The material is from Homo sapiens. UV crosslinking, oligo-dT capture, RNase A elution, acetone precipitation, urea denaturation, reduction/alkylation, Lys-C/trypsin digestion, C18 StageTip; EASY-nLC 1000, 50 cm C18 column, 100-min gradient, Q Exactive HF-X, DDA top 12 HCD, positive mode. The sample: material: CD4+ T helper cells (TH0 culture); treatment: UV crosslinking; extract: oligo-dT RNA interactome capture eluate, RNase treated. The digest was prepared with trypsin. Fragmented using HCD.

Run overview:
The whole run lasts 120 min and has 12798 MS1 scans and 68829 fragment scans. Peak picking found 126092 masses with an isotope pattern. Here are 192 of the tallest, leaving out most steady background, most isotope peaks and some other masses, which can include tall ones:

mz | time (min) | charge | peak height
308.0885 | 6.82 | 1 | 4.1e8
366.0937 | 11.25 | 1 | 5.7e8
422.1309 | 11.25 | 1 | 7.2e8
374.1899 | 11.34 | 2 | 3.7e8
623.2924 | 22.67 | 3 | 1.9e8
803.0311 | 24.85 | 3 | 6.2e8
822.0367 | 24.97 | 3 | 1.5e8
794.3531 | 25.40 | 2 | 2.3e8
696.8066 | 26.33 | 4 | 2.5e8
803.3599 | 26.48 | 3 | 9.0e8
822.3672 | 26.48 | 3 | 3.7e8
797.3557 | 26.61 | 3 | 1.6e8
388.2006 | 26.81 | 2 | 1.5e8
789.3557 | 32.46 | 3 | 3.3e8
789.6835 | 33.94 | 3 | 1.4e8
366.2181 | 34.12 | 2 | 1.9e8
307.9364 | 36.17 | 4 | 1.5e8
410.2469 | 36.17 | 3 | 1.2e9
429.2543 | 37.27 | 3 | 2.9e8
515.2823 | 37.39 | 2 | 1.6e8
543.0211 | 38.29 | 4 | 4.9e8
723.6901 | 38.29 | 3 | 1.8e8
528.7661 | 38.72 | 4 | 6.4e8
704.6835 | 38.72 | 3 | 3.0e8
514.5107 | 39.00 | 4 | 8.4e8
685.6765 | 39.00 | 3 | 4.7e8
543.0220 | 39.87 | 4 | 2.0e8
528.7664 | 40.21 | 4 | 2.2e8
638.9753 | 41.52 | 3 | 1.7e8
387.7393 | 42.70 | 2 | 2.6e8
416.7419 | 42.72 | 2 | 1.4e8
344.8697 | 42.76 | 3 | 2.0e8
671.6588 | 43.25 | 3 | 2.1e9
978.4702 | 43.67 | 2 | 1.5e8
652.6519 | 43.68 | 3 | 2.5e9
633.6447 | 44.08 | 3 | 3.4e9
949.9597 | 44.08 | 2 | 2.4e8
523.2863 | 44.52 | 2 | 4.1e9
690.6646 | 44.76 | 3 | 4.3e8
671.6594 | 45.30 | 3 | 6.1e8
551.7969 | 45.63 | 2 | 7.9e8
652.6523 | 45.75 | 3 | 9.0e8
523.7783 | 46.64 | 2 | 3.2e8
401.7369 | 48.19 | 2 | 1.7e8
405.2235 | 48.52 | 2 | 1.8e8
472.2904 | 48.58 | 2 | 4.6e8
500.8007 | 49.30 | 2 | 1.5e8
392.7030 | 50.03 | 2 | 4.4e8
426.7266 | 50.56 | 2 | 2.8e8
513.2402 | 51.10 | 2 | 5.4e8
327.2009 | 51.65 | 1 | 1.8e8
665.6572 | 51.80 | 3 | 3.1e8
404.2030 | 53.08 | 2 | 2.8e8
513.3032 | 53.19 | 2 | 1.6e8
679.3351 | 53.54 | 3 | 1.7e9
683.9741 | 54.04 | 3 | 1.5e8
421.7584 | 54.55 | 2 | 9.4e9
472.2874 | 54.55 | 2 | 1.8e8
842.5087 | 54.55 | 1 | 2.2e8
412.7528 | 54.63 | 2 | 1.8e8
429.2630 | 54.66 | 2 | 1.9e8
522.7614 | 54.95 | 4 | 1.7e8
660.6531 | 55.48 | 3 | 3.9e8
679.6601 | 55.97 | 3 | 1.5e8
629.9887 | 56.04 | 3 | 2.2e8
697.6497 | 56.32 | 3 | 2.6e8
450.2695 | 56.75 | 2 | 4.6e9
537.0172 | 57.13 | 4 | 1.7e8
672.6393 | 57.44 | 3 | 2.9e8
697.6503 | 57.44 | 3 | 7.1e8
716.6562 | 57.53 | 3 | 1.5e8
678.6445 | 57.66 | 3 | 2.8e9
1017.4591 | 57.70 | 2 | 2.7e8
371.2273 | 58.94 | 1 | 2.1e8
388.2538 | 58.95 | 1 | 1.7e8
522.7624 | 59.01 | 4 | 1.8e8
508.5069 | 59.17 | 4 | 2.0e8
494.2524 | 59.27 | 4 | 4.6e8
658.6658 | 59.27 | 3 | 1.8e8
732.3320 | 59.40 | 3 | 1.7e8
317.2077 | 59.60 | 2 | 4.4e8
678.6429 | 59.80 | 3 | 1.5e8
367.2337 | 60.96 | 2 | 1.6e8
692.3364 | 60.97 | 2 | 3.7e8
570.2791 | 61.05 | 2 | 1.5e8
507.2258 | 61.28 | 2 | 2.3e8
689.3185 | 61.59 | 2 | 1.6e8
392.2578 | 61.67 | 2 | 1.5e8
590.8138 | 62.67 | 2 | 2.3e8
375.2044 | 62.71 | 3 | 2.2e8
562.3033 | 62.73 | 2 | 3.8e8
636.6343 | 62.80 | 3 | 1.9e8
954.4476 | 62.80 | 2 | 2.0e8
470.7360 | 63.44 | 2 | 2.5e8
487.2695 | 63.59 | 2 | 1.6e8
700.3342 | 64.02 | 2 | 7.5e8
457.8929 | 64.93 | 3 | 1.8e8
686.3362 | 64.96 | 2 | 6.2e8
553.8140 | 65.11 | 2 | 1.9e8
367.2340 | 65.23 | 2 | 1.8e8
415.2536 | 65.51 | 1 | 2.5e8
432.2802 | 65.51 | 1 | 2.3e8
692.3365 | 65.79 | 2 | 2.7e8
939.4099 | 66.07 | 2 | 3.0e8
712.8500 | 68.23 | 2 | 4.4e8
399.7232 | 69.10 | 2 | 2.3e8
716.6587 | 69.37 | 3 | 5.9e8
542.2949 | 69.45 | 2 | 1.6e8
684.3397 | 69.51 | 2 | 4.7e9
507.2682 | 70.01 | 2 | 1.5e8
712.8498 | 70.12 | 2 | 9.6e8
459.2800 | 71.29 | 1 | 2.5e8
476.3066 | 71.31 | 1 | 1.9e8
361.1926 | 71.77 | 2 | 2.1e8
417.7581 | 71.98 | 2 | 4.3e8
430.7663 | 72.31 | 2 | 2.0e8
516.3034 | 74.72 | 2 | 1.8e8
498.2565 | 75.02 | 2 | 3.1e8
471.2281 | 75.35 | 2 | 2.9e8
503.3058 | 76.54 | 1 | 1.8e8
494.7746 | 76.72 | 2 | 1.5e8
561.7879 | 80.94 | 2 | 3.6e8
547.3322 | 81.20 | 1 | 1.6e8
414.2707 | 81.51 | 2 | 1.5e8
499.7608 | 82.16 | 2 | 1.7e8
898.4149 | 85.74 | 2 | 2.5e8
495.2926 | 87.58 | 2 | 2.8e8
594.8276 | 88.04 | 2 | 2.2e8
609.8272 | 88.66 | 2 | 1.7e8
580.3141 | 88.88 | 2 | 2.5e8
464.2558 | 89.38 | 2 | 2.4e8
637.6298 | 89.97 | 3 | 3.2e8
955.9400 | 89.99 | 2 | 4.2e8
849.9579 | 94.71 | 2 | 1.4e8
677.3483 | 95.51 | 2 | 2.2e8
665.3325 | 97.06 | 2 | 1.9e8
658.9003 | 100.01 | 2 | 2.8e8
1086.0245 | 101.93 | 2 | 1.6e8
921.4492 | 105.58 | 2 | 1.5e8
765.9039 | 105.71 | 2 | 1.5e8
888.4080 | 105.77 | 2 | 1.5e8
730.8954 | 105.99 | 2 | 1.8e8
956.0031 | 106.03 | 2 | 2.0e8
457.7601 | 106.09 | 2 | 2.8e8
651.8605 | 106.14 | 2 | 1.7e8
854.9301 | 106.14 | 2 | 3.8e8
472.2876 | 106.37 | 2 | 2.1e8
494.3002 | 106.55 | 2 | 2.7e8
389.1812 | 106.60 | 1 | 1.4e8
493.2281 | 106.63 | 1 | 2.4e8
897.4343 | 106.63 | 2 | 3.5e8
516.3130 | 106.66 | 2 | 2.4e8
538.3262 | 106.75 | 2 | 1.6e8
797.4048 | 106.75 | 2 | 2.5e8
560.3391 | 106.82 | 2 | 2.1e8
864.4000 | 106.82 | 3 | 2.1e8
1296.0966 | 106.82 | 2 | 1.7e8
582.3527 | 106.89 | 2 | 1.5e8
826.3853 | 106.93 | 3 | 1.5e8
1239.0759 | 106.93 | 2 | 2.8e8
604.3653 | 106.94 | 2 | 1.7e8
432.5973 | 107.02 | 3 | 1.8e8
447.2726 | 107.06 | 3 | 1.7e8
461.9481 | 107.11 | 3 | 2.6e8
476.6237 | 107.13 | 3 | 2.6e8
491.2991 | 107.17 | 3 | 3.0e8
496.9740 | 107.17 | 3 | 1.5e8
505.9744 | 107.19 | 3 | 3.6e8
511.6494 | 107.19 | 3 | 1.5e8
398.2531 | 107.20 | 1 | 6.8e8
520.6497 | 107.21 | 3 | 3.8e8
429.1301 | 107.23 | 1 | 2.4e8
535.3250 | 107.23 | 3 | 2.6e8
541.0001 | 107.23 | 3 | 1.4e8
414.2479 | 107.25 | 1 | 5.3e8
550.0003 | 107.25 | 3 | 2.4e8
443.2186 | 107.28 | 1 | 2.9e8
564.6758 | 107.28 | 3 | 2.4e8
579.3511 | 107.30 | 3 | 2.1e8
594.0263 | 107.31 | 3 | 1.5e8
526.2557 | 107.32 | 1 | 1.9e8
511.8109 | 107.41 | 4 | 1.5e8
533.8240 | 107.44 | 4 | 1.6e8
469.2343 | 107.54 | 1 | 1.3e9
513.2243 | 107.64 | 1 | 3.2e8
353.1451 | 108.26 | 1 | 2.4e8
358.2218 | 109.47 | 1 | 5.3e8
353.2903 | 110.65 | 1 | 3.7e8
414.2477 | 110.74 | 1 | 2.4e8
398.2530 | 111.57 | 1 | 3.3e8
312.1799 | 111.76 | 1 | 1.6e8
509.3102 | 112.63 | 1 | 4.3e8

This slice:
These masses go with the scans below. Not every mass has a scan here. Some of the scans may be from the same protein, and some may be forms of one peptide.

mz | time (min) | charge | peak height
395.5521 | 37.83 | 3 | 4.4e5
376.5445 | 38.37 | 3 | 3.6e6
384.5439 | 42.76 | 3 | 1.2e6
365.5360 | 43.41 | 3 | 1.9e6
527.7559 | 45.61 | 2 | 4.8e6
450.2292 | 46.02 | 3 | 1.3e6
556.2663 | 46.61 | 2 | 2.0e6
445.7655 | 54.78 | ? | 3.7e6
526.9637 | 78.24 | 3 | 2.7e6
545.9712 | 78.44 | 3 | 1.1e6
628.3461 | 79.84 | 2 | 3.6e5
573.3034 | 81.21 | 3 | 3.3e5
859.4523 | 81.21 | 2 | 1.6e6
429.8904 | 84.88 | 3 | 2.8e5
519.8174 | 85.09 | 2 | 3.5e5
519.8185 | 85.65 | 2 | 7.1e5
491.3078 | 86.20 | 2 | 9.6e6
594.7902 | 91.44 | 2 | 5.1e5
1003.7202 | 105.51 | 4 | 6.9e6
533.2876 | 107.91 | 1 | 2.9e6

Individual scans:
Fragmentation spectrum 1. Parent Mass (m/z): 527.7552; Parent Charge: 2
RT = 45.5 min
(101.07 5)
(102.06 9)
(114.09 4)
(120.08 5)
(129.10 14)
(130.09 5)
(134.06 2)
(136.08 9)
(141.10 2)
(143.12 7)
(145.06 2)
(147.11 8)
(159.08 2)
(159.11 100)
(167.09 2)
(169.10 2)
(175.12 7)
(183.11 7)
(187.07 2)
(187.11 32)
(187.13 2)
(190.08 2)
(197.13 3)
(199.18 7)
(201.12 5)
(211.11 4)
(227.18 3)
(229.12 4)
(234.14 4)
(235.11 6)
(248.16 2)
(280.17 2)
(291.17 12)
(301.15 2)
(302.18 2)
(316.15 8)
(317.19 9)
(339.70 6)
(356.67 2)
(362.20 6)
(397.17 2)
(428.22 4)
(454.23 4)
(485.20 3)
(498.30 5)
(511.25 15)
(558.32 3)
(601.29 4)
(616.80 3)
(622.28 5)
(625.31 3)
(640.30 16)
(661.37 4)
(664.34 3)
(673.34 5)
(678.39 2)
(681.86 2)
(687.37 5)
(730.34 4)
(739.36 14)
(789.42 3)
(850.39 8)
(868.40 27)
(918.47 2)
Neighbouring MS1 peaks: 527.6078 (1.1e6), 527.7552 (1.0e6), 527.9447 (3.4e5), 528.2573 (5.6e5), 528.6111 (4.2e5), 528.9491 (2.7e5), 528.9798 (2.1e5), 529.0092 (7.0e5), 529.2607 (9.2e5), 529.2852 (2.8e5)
Assigned peaks: y1 (147.11), y2 (234.14), y3 (291.17), y4 (454.23), y5 (511.25), y6 (640.30), y7 (739.36), y8 (868.40), b2 (187.11), b3 (316.15), y1-H2O (129.10), y1-NH3 (130.09), y6-H2O (622.28), y8-H2O (850.39), b2-H2O (169.10), a2 (159.11), int(GS) (145.06), int(EG-CO) (159.08), int(EG) (187.07), int(VE-CO) (201.12), int(VE-H2O) (211.11), int(VE) (229.12), immonium E (102.06), immonium Y (136.08)
Candidate sequences:
- SVEVEGYGSK [high]
From: ATP-dependent RNA helicase DHX30 (DHX30, Q7L2E3)

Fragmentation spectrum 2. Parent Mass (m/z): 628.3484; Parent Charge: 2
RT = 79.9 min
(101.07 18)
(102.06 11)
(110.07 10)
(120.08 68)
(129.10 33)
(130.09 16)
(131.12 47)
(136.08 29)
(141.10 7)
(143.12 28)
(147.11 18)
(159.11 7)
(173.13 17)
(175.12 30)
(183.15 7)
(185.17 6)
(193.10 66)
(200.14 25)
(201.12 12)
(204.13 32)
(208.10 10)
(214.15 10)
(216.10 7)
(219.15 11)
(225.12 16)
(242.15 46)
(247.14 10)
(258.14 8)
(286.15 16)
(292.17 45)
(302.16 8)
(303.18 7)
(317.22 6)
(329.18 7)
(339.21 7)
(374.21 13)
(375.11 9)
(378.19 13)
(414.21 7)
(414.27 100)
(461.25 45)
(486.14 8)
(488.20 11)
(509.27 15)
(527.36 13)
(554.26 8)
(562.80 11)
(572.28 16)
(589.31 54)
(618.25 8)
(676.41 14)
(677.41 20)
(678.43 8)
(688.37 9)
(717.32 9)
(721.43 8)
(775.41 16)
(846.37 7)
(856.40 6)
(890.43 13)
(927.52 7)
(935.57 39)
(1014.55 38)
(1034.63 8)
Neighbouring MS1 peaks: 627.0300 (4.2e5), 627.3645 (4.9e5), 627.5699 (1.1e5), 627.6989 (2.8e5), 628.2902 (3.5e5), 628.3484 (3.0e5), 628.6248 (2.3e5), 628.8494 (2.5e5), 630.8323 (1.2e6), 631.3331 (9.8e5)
Assigned peaks: y1 (147.11), y2 (204.13), y3 (317.22), y4 (414.27), y5 (527.36), y8 (927.52), y9 (1014.55), b2 (242.15), b3 (329.18), y1-H2O (129.10), y1-NH3 (130.09), y10-H2O++ (562.80), b2-NH3 (225.12), a2 (214.15), int(SD(cam)D) (375.11), int(SD(cam)DI) (488.20), immonium Q (101.07)
Candidate sequences:
- LQSD(cam)DILPLGK [low]
- LQSDD(cam)ILPLGK [very low]
From: ATP-dependent RNA helicase DHX30 (DHX30, Q7L2E3), if the peptide is right

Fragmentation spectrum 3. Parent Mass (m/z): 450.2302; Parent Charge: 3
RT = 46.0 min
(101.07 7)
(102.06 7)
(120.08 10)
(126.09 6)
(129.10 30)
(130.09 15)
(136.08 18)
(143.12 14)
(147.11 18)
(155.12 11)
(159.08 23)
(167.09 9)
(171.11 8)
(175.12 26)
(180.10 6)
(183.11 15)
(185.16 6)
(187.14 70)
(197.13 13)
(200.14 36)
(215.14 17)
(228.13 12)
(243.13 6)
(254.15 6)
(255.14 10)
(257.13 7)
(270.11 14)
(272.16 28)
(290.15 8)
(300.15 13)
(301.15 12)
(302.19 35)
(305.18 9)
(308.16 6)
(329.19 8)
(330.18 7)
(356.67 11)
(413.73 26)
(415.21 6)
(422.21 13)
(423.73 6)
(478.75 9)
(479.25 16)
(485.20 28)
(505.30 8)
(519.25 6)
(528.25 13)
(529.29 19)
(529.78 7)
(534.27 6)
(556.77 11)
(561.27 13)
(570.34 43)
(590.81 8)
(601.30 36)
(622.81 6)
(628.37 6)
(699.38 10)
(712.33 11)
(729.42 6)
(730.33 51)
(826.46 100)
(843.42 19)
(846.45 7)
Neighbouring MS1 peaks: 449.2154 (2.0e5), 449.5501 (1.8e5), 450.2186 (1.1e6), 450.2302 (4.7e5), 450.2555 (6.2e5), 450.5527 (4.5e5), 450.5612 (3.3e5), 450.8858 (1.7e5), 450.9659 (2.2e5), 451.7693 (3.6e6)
Assigned peaks: y1 (147.11), y3 (305.18), y5 (505.30), y6 (699.38), y7 (846.45), y7++ (423.73), y9++ (561.27), b2 (228.13), y1-H2O (129.10), y1-NH3 (130.09), y7-NH3++ (415.21), y8-H2O++ (478.75), y8-NH3++ (479.25), a2 (200.14), immonium Q (101.07), immonium F (120.08)
Candidate sequences:
- NLM(ox)QFH(cam)TVGTK [fairly high]
From: ATP-dependent RNA helicase DHX30 (DHX30, Q7L2E3)

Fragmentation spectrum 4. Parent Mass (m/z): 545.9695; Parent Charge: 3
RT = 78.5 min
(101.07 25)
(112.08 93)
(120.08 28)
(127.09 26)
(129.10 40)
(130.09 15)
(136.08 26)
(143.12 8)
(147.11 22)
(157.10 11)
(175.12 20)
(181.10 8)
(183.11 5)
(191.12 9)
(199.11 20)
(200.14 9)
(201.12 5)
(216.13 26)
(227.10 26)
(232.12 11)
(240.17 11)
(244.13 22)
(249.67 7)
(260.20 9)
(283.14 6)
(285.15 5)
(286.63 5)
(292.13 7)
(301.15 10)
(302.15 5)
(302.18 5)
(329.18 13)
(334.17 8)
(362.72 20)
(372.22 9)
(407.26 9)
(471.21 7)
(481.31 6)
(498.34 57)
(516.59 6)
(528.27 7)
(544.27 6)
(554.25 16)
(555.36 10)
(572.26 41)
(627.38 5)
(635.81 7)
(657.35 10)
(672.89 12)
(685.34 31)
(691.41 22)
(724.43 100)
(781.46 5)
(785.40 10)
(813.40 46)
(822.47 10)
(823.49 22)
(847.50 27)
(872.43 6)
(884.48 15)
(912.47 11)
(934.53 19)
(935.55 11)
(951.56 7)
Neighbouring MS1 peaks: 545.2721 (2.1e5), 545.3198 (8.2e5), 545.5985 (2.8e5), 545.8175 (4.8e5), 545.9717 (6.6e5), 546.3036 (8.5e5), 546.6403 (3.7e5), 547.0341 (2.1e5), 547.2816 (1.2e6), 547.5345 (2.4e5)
Assigned peaks: y1 (175.12), y4 (498.34), y4++ (249.67), y5 (627.38), y6 (724.43), y6++ (362.72), y8 (951.56), b3 (471.21), b4 (572.26), b4++ (286.63), b5 (685.34), b6 (813.40), b7 (912.47), y4-NH3 (481.31), y8-NH3 (934.53), b3-H2O++ (227.10), b4-H2O (554.25), b5-H2O++ (334.17), a4 (544.27), a5 (657.35), a6 (785.40), a7 (884.48), immonium Q (101.07)
Candidate sequences:
- (cam)-RPC(cam)TIQVPEPILR [medium]
From: ATP-dependent RNA helicase DHX30 (DHX30, Q7L2E3), if the peptide is right

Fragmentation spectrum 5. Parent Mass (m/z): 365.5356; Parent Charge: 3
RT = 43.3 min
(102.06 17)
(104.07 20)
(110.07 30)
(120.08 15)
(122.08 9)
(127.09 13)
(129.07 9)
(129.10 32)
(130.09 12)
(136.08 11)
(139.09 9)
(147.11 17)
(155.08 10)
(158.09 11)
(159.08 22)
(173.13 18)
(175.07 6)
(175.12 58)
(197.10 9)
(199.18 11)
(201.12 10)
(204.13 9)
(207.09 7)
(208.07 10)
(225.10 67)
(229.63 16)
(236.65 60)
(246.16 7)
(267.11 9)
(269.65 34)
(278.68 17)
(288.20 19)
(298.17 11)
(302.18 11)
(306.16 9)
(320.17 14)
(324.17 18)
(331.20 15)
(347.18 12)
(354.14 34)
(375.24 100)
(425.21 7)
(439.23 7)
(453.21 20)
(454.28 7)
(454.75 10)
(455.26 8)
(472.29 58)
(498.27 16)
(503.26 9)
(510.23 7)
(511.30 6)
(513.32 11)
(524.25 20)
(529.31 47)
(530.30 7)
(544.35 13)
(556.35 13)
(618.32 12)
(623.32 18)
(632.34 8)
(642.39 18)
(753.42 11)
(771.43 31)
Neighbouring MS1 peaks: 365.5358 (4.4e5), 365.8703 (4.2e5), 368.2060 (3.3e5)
Assigned peaks: y1 (175.12), y2 (288.20), y3 (375.24), y4 (472.29), y4++ (236.65), y5 (529.31), y6 (642.39), y7 (771.43), y8++ (454.75), y9++ (498.27), b3 (324.17), b4 (453.21), b6 (623.32), y1-NH3 (158.09), y4-H2O (454.28), y4-NH3 (455.26), y5-H2O (511.30), y7-H2O (753.42), b3-H2O (306.16), a4 (425.21), int(GP-CO) (127.09), int(GP) (155.08), int(SL-CO) (173.13), int(SH-CO) (197.10), int(SL) (201.12), int(SH-H2O) (207.09), int(SH) (225.10), int(HE) (267.11), int(SHE) (354.14), immonium E (102.06), immonium H (110.07)
Candidate sequences:
- VSHELGPSLR [high]
From: ATP-dependent RNA helicase DHX30 (DHX30, Q7L2E3)

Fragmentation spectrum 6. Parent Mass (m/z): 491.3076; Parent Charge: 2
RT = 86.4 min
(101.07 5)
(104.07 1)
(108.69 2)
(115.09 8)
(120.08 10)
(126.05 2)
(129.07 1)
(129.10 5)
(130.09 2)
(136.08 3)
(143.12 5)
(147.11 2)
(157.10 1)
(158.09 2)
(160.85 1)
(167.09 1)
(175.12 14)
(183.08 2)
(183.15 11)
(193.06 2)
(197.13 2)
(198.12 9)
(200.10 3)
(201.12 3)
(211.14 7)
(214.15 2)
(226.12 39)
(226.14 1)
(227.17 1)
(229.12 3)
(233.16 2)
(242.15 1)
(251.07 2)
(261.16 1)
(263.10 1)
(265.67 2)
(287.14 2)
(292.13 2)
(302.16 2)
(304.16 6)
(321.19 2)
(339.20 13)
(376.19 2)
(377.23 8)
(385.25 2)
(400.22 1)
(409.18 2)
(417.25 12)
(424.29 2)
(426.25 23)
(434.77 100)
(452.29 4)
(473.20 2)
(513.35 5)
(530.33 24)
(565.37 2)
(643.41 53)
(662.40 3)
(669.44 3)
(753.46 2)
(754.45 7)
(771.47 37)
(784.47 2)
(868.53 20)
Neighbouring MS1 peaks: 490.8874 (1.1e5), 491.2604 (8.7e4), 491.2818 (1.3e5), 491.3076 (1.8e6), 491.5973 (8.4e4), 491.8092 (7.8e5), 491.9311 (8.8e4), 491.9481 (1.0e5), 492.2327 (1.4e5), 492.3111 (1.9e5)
Assigned peaks: y1 (175.12), y2 (304.16), y3 (417.25), y4 (530.33), y4++ (265.67), y5 (643.41), y6 (771.47), y7 (868.53), y7++ (434.77), b2 (211.14), b3 (339.20), b4 (452.29), b5 (565.37), y1-NH3 (158.09), y2-NH3 (287.14), y3-NH3 (400.22), y6-H2O (753.46), y6-NH3 (754.45), y6-H2O++ (377.23), y7-NH3++ (426.25), b3-H2O (321.19), a2 (183.15), a4 (424.29), int(PQ-CO) (198.12), int(QL-CO) (214.15), int(PQ) (226.12), int(LL) (227.17), int(QL) (242.15), immonium Q (101.07)
Candidate sequences:
- IPQLLLER [high]
From: ATP-dependent RNA helicase DHX30 (DHX30, Q7L2E3)

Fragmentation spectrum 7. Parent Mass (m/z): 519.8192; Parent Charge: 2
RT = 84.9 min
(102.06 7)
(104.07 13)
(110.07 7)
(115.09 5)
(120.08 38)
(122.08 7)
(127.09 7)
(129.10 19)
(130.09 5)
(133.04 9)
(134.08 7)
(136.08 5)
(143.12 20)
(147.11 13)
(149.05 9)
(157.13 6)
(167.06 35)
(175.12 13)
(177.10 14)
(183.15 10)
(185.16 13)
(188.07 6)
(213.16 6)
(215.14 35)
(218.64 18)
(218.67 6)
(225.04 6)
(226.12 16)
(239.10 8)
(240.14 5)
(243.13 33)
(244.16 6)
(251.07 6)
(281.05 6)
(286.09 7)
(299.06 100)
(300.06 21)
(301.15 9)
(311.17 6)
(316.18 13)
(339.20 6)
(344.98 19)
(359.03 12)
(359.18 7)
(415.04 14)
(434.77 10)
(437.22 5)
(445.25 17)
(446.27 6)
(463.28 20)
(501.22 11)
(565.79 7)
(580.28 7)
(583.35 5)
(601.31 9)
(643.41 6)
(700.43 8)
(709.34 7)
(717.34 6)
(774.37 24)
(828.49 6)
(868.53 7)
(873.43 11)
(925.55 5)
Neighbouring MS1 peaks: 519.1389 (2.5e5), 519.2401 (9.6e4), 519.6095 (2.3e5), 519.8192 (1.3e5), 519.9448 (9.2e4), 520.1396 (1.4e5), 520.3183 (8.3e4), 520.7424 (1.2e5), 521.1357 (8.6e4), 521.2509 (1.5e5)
Assigned peaks: y1 (175.12), y5 (700.43), y6 (828.49), y7 (925.55), y7++ (463.28), b3 (339.20), a2 (183.15)
Candidate sequences:
- IPQLLLE(cam)R [very low]
From: ATP-dependent RNA helicase DHX30 (DHX30, Q7L2E3), if the peptide is right

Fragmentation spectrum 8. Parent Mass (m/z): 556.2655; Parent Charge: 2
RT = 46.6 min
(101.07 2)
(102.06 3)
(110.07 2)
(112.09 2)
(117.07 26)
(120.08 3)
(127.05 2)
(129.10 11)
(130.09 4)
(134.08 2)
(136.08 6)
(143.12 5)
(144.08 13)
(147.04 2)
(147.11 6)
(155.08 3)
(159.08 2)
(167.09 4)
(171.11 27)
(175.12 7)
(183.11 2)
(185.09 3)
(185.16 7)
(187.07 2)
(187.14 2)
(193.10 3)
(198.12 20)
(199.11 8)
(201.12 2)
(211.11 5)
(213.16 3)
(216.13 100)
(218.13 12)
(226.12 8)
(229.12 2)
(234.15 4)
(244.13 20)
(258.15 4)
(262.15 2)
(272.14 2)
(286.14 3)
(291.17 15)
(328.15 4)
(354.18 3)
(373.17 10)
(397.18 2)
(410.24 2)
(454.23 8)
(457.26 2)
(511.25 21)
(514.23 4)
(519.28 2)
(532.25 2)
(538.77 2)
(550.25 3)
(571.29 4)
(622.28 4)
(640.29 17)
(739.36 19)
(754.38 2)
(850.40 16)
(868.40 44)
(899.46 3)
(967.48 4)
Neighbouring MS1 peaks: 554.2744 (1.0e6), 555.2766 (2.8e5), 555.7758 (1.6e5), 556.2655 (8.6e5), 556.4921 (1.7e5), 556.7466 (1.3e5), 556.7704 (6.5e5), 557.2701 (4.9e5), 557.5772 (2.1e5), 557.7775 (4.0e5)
Relative to scan 1, the neutral mass is about 57.02 Da heavier. The peaks in common include scan 1's y1, y2, y3, y4, y5, y6, y7 and y8. Shifted by that mass: scan 1's b2 to 244.13, b3 to 373.17.
Assigned peaks: y1 (147.11), y2 (234.15), y3 (291.17), y4 (454.23), y5 (511.25), y6 (640.29), y7 (739.36), y8 (868.40), y9 (967.48), b2 (244.13), b3 (373.17), y1-H2O (129.10), y1-NH3 (130.09), y6-H2O (622.28), y8-H2O (850.40), b2-H2O (226.12), a1 (117.07), a2 (216.13), int(EG-CO) (159.08), int(EG) (187.07), int(VE-CO) (201.12), int(VE-H2O) (211.11), int(VE) (229.12), int(VEG) (286.14), immonium E (102.06), immonium Y (136.08)
Candidate sequences:
- (cam)-SVEVEGYGSK [medium]
From: ATP-dependent RNA helicase DHX30 (DHX30, Q7L2E3), if the peptide is right

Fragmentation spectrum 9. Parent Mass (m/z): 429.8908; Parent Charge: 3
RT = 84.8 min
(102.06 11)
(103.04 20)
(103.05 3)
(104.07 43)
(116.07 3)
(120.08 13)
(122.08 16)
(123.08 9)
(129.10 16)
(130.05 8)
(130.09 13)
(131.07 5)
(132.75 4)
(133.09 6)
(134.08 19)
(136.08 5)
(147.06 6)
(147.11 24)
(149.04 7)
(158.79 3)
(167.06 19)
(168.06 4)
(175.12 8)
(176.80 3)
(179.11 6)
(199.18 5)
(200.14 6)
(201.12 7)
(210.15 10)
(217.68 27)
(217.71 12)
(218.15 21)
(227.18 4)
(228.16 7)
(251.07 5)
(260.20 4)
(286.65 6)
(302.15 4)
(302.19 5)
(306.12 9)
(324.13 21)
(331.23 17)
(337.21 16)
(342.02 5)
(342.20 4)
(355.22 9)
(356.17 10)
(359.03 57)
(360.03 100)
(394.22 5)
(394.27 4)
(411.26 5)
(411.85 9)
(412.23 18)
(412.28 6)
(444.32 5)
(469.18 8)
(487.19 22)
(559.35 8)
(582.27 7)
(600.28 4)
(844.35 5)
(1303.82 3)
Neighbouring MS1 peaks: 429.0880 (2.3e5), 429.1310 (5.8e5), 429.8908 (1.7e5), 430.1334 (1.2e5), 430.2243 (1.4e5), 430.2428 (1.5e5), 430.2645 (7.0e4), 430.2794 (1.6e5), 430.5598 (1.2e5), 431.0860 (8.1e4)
Assigned peaks: y1 (147.11), y2 (218.15), y3 (331.23), y4 (444.32), y5 (559.35), b2 (324.13), b3 (487.19), b4 (600.28), b6 (844.35), y1-H2O (129.10), y1-NH3 (130.09), y2-H2O (200.14), y2-NH3 (201.12), b2-H2O (306.12), b3-H2O (469.18), b4-H2O (582.27), a1 (102.06), int(DIL) (342.20), immonium Y (136.08)
Candidate sequences:
- EH(cam)YLEDILAK [low]
- (cam)-EHYLEDILAK [very low]
- E(cam)HYLEDILAK [very low]
From: ATP-dependent RNA helicase DHX30 (DHX30, Q7L2E3), if the peptide is right

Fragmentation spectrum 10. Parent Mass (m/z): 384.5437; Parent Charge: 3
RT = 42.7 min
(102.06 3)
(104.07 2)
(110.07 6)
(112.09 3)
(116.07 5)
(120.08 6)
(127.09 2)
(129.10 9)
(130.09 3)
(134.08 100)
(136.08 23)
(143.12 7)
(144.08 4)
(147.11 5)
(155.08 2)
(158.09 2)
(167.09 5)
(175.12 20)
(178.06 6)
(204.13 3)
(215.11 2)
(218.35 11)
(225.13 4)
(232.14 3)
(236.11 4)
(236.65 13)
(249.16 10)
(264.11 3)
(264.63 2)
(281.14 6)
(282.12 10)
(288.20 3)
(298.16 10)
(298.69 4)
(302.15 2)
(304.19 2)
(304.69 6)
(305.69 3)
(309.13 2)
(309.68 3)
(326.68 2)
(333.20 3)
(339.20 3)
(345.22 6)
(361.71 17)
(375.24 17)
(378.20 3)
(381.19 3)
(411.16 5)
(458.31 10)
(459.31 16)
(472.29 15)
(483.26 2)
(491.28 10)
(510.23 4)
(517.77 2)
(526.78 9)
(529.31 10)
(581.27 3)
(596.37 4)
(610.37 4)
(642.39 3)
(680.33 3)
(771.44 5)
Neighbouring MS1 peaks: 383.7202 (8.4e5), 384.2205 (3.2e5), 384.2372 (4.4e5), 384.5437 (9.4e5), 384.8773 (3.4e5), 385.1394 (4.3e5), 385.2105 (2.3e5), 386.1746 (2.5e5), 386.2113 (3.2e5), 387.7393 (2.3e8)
Compared with scan 5, the neutral mass is about 57.02 Da heavier. Recurring here: scan 5's y1, y2, y3, y4, y4++, y5, y6 and y7. Moved by the same mass, divided by the ion's charge: scan 5's b3 to 381.19, b4 to 510.23, b6 to 680.33, y8++ to 483.26, y9++ to 526.78.
Assigned peaks: y1 (175.12), y2 (288.20), y3 (375.24), y4 (472.29), y4++ (236.65), y5 (529.31), y6 (642.39), y7 (771.44), y8++ (483.26), y9++ (526.78), b3 (381.19), b4 (510.23), b6 (680.33), y1-NH3 (158.09), y9-H2O++ (517.77), int(SH(cam)E) (411.16), immonium E (102.06), immonium H (110.07), immonium R-NH3 (112.09)
Candidate sequences:
- VSH(cam)ELGPSLR [fairly high]
From: ATP-dependent RNA helicase DHX30 (DHX30, Q7L2E3)

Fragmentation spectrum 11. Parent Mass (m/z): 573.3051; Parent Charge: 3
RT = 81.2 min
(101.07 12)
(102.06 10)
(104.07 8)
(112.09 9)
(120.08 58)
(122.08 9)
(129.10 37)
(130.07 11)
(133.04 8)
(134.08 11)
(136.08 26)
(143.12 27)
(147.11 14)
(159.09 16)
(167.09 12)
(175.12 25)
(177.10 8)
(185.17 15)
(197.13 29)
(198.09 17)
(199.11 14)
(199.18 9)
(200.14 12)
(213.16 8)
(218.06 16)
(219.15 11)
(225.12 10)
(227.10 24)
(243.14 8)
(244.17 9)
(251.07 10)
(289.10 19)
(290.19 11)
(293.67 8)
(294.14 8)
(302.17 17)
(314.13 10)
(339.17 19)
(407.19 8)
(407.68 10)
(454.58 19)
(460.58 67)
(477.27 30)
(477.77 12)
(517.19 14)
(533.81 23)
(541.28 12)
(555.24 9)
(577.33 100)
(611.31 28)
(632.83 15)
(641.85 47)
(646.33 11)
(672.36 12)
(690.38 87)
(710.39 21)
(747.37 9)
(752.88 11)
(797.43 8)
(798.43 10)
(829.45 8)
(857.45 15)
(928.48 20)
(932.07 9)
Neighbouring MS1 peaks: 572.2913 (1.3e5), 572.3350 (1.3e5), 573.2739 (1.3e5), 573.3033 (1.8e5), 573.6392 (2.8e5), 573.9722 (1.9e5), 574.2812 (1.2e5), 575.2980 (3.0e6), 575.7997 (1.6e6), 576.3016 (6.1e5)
Assigned peaks: y1 (175.12), y6++ (293.67), y9 (797.43), y10++ (477.27), y11++ (533.81), y12++ (577.33), y13++ (641.85), y14++ (690.38), y14+++ (460.58), b2 (225.12), b3 (339.17), y13-H2O++ (632.83), b7-H2O (747.37), a2 (197.13), int(PES) (314.13), immonium Q (101.07), immonium E (102.06), immonium R-NH3 (112.09)
Candidate sequences:
- (pyro)-QLNPESIRPGGPGGLSR [high]
From: ATP-dependent RNA helicase DHX30 (DHX30, Q7L2E3)

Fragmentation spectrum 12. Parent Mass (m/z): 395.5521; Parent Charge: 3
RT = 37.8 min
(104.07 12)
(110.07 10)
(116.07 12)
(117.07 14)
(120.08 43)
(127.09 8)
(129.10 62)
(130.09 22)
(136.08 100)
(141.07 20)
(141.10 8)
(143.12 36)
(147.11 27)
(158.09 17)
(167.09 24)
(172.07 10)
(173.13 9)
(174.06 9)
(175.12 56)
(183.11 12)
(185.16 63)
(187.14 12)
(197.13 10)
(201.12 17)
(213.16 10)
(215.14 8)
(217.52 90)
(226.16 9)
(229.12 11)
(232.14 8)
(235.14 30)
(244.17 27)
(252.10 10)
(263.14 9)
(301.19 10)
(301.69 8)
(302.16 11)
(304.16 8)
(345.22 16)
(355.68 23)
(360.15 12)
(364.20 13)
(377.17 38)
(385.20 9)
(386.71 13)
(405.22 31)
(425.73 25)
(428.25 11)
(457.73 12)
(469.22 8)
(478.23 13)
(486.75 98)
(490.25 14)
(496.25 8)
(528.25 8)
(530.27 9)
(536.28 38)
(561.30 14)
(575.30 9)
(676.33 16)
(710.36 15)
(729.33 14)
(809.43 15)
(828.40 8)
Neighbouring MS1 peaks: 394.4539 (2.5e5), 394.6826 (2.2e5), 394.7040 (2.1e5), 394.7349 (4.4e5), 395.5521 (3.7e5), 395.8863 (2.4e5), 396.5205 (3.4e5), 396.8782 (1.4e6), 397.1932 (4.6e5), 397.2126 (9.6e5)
Assigned peaks: y1 (147.11), y2 (244.17), y3 (301.19), y6 (710.36), y6++ (355.68), y7 (809.43), y7++ (405.22), y8++ (486.75), y9++ (536.28), b2 (213.16), y1-H2O (129.10), y1-NH3 (130.09), y2-H2O (226.16), y8-NH3++ (478.23), a2 (185.16), immonium H (110.07), immonium Y (136.08)
Candidate sequences:
- LVYVH(cam)TNGPK [medium]
From: ATP-dependent RNA helicase DHX30 (DHX30, Q7L2E3), if the peptide is right

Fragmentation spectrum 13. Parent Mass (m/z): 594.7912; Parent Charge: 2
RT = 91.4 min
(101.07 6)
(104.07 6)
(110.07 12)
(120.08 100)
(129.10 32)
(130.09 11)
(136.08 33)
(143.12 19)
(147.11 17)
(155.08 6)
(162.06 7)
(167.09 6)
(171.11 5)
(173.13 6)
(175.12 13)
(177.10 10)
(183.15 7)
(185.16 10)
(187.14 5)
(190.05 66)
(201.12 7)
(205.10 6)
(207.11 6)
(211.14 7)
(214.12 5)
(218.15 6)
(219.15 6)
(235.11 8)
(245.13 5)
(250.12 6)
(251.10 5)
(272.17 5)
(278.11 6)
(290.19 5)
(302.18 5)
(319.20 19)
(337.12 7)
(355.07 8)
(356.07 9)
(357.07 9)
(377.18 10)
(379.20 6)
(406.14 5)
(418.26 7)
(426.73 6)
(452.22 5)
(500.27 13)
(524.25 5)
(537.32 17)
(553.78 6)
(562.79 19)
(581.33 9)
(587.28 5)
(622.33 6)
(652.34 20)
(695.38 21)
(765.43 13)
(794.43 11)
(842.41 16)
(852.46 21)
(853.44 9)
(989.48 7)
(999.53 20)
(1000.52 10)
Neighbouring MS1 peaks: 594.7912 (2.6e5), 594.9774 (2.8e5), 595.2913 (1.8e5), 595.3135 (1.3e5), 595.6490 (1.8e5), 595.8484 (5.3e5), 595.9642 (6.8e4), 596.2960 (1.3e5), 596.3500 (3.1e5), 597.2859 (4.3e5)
Assigned peaks: y1 (147.11), y4 (537.32), y5 (652.34), y6 (765.43), y7 (852.46), y7++ (426.73), y8 (999.53), y8++ (500.27), b1 (190.05), b2 (337.12), y1-H2O (129.10), y1-NH3 (130.09), b3-H2O (406.14), a1 (162.06), precursor-CH4SO++ (562.79), int(SL-CO) (173.13), int(SL) (201.12), int(FS-CO) (207.11), int(FS) (235.11), immonium F (120.08)
Candidate sequences:
- (ac)-M(ox)FSLDSFRK [high]
From: ATP-dependent RNA helicase DHX30 (DHX30, Q7L2E3)
Another precursor seems to contribute: VAGHSLGYGFVNYVTAK [z=3] - b2 (171.11), y2 (218.15), y3 (319.20), y4 (418.26), b5 (452.22), y5 (581.33), b7 (622.33), y6 (695.38), b9 (842.41), b10 (989.48)

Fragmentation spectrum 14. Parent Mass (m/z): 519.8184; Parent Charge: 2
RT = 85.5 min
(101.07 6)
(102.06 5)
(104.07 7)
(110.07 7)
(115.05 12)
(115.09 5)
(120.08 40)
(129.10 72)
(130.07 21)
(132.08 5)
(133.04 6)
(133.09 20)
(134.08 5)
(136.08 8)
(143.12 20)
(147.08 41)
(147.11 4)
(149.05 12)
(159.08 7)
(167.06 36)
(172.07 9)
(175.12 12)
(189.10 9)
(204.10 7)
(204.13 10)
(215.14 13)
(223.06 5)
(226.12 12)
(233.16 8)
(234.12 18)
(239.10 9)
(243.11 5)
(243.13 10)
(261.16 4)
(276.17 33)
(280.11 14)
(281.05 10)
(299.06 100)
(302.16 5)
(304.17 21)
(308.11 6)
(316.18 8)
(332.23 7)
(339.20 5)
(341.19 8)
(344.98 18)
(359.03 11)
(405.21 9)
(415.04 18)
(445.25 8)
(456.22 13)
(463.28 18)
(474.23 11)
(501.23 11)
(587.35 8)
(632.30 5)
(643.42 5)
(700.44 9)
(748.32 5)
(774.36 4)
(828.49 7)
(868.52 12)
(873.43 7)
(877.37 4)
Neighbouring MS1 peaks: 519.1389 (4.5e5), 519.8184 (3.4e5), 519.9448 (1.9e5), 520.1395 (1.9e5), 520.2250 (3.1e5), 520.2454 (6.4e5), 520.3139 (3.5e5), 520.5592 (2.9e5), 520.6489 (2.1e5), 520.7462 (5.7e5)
Assigned peaks: y1 (175.12), y4 (587.35), y5 (700.44), y6 (828.49), y7++ (463.28), b3 (339.20), immonium Q (101.07)
Candidate sequences:
- IPQLLLE(cam)R [very low]
From: ATP-dependent RNA helicase DHX30 (DHX30, Q7L2E3), if the peptide is right

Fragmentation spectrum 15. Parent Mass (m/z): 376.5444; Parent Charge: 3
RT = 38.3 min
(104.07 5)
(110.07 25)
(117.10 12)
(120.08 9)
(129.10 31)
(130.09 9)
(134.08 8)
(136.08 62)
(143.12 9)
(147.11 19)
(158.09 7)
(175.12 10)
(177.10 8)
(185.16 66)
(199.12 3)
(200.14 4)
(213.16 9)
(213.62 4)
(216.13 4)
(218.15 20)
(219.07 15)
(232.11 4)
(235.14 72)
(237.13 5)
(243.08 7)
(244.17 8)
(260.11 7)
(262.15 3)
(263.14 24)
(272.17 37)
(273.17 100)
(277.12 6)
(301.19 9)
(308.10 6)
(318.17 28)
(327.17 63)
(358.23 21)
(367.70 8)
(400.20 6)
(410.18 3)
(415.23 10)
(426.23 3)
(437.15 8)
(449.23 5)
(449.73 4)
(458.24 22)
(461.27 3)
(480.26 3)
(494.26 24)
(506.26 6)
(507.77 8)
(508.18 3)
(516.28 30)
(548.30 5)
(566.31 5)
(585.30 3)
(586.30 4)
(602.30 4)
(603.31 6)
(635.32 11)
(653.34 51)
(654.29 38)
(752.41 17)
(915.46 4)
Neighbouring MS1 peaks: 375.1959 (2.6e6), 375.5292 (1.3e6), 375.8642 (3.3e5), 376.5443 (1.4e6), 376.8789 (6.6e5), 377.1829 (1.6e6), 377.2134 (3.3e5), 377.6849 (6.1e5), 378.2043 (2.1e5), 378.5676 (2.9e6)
Assigned peaks: y1 (147.11), y2 (244.17), y3 (301.19), y4 (415.23), y5 (516.28), y6 (653.34), y6++ (327.17), y7 (752.41), y8 (915.46), y8++ (458.24), y9++ (507.77), b2 (213.16), y1-H2O (129.10), y1-NH3 (130.09), y6-H2O (635.32), y6-H2O++ (318.17), y7-H2O++ (367.70), y8-H2O++ (449.23), y8-NH3++ (449.73), a2 (185.16), int(VY-CO) (235.14), int(VH) (237.13), int(VY) (263.14), int(YVH) (400.20), int(HTNG) (410.18), immonium H (110.07), immonium Y (136.08)
Candidate sequences:
- LVYVHTNGPK [high]
From: ATP-dependent RNA helicase DHX30 (DHX30, Q7L2E3)

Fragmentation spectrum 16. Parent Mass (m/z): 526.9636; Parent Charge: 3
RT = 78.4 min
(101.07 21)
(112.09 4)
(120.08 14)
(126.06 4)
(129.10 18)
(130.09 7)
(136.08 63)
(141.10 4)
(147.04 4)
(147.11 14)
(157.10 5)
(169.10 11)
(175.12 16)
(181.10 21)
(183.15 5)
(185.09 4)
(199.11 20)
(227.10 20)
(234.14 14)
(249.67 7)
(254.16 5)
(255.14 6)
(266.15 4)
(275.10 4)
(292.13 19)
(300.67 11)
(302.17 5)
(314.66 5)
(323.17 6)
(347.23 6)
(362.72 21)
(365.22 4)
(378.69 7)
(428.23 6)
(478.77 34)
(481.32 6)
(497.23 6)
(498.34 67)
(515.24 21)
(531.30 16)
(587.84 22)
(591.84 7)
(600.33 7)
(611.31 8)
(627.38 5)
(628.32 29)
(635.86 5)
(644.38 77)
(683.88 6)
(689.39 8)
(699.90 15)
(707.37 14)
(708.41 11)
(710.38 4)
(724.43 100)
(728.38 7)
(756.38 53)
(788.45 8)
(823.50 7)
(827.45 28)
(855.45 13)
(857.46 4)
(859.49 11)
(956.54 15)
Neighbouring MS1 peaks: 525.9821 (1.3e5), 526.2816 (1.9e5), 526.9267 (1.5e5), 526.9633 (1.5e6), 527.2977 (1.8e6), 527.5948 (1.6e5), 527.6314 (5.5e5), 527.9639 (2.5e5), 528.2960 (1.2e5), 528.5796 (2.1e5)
Assigned peaks: y1 (175.12), y4 (498.34), y4++ (249.67), y5 (627.38), y6 (724.43), y6++ (362.72), y7 (823.50), b2 (254.16), b4 (515.24), b5 (628.32), b5++ (314.66), b6 (756.38), b6++ (378.69), b7 (855.45), b7++ (428.23), y4-NH3 (481.32), b4-H2O (497.23), a5 (600.33), a6 (728.38), a7 (827.45), immonium Q (101.07), immonium R-NH3 (112.09)
Candidate sequences:
- RPC(cam)TIQVPEPILR [high]
From: ATP-dependent RNA helicase DHX30 (DHX30, Q7L2E3)

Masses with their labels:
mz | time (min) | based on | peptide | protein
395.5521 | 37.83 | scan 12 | LVYVH(cam)TNGPK (uncertain) | DHX30, if the peptide is right
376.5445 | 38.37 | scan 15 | LVYVHTNGPK | DHX30
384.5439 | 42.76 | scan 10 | VSH(cam)ELGPSLR | DHX30
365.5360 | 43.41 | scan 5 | VSHELGPSLR | DHX30
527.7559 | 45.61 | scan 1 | SVEVEGYGSK | DHX30
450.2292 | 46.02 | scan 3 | NLM(ox)QFH(cam)TVGTK | DHX30
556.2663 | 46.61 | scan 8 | (cam)-SVEVEGYGSK (uncertain) | DHX30, if the peptide is right
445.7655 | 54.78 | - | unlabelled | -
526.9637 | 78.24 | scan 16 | RPC(cam)TIQVPEPILR | DHX30
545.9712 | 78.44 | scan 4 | (cam)-RPC(cam)TIQVPEPILR (uncertain) | DHX30, if the peptide is right
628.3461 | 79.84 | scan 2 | LQSD(cam)DILPLGK (only a guess) | DHX30, if the peptide is right
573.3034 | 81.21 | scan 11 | (pyro)-QLNPESIRPGGPGGLSR | DHX30
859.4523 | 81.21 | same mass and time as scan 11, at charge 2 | (pyro)-QLNPESIRPGGPGGLSR | DHX30
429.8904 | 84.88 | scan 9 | EH(cam)YLEDILAK (uncertain) | DHX30, if the peptide is right
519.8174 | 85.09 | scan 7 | IPQLLLE(cam)R (only a guess) | DHX30, if the peptide is right
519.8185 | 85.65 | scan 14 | IPQLLLE(cam)R (only a guess) | DHX30, if the peptide is right
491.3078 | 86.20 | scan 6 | IPQLLLER | DHX30
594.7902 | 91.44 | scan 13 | (ac)-M(ox)FSLDSFRK | DHX30
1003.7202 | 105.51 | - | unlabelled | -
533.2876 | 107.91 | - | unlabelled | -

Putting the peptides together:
- Scans 1, 3, 5, 6, 10, 11, 13, 15 and 16: 8 peptides of ATP-dependent RNA helicase DHX30 (DHX30, Q7L2E3). These scans cover residues 1-9, 74-83, 96-105, 167-183, 264-274, 344-356, 467-474 and 503-512 of its 1194 residues. Scans 2, 4, 7, 8, 9, 12 and 14 may belong here too.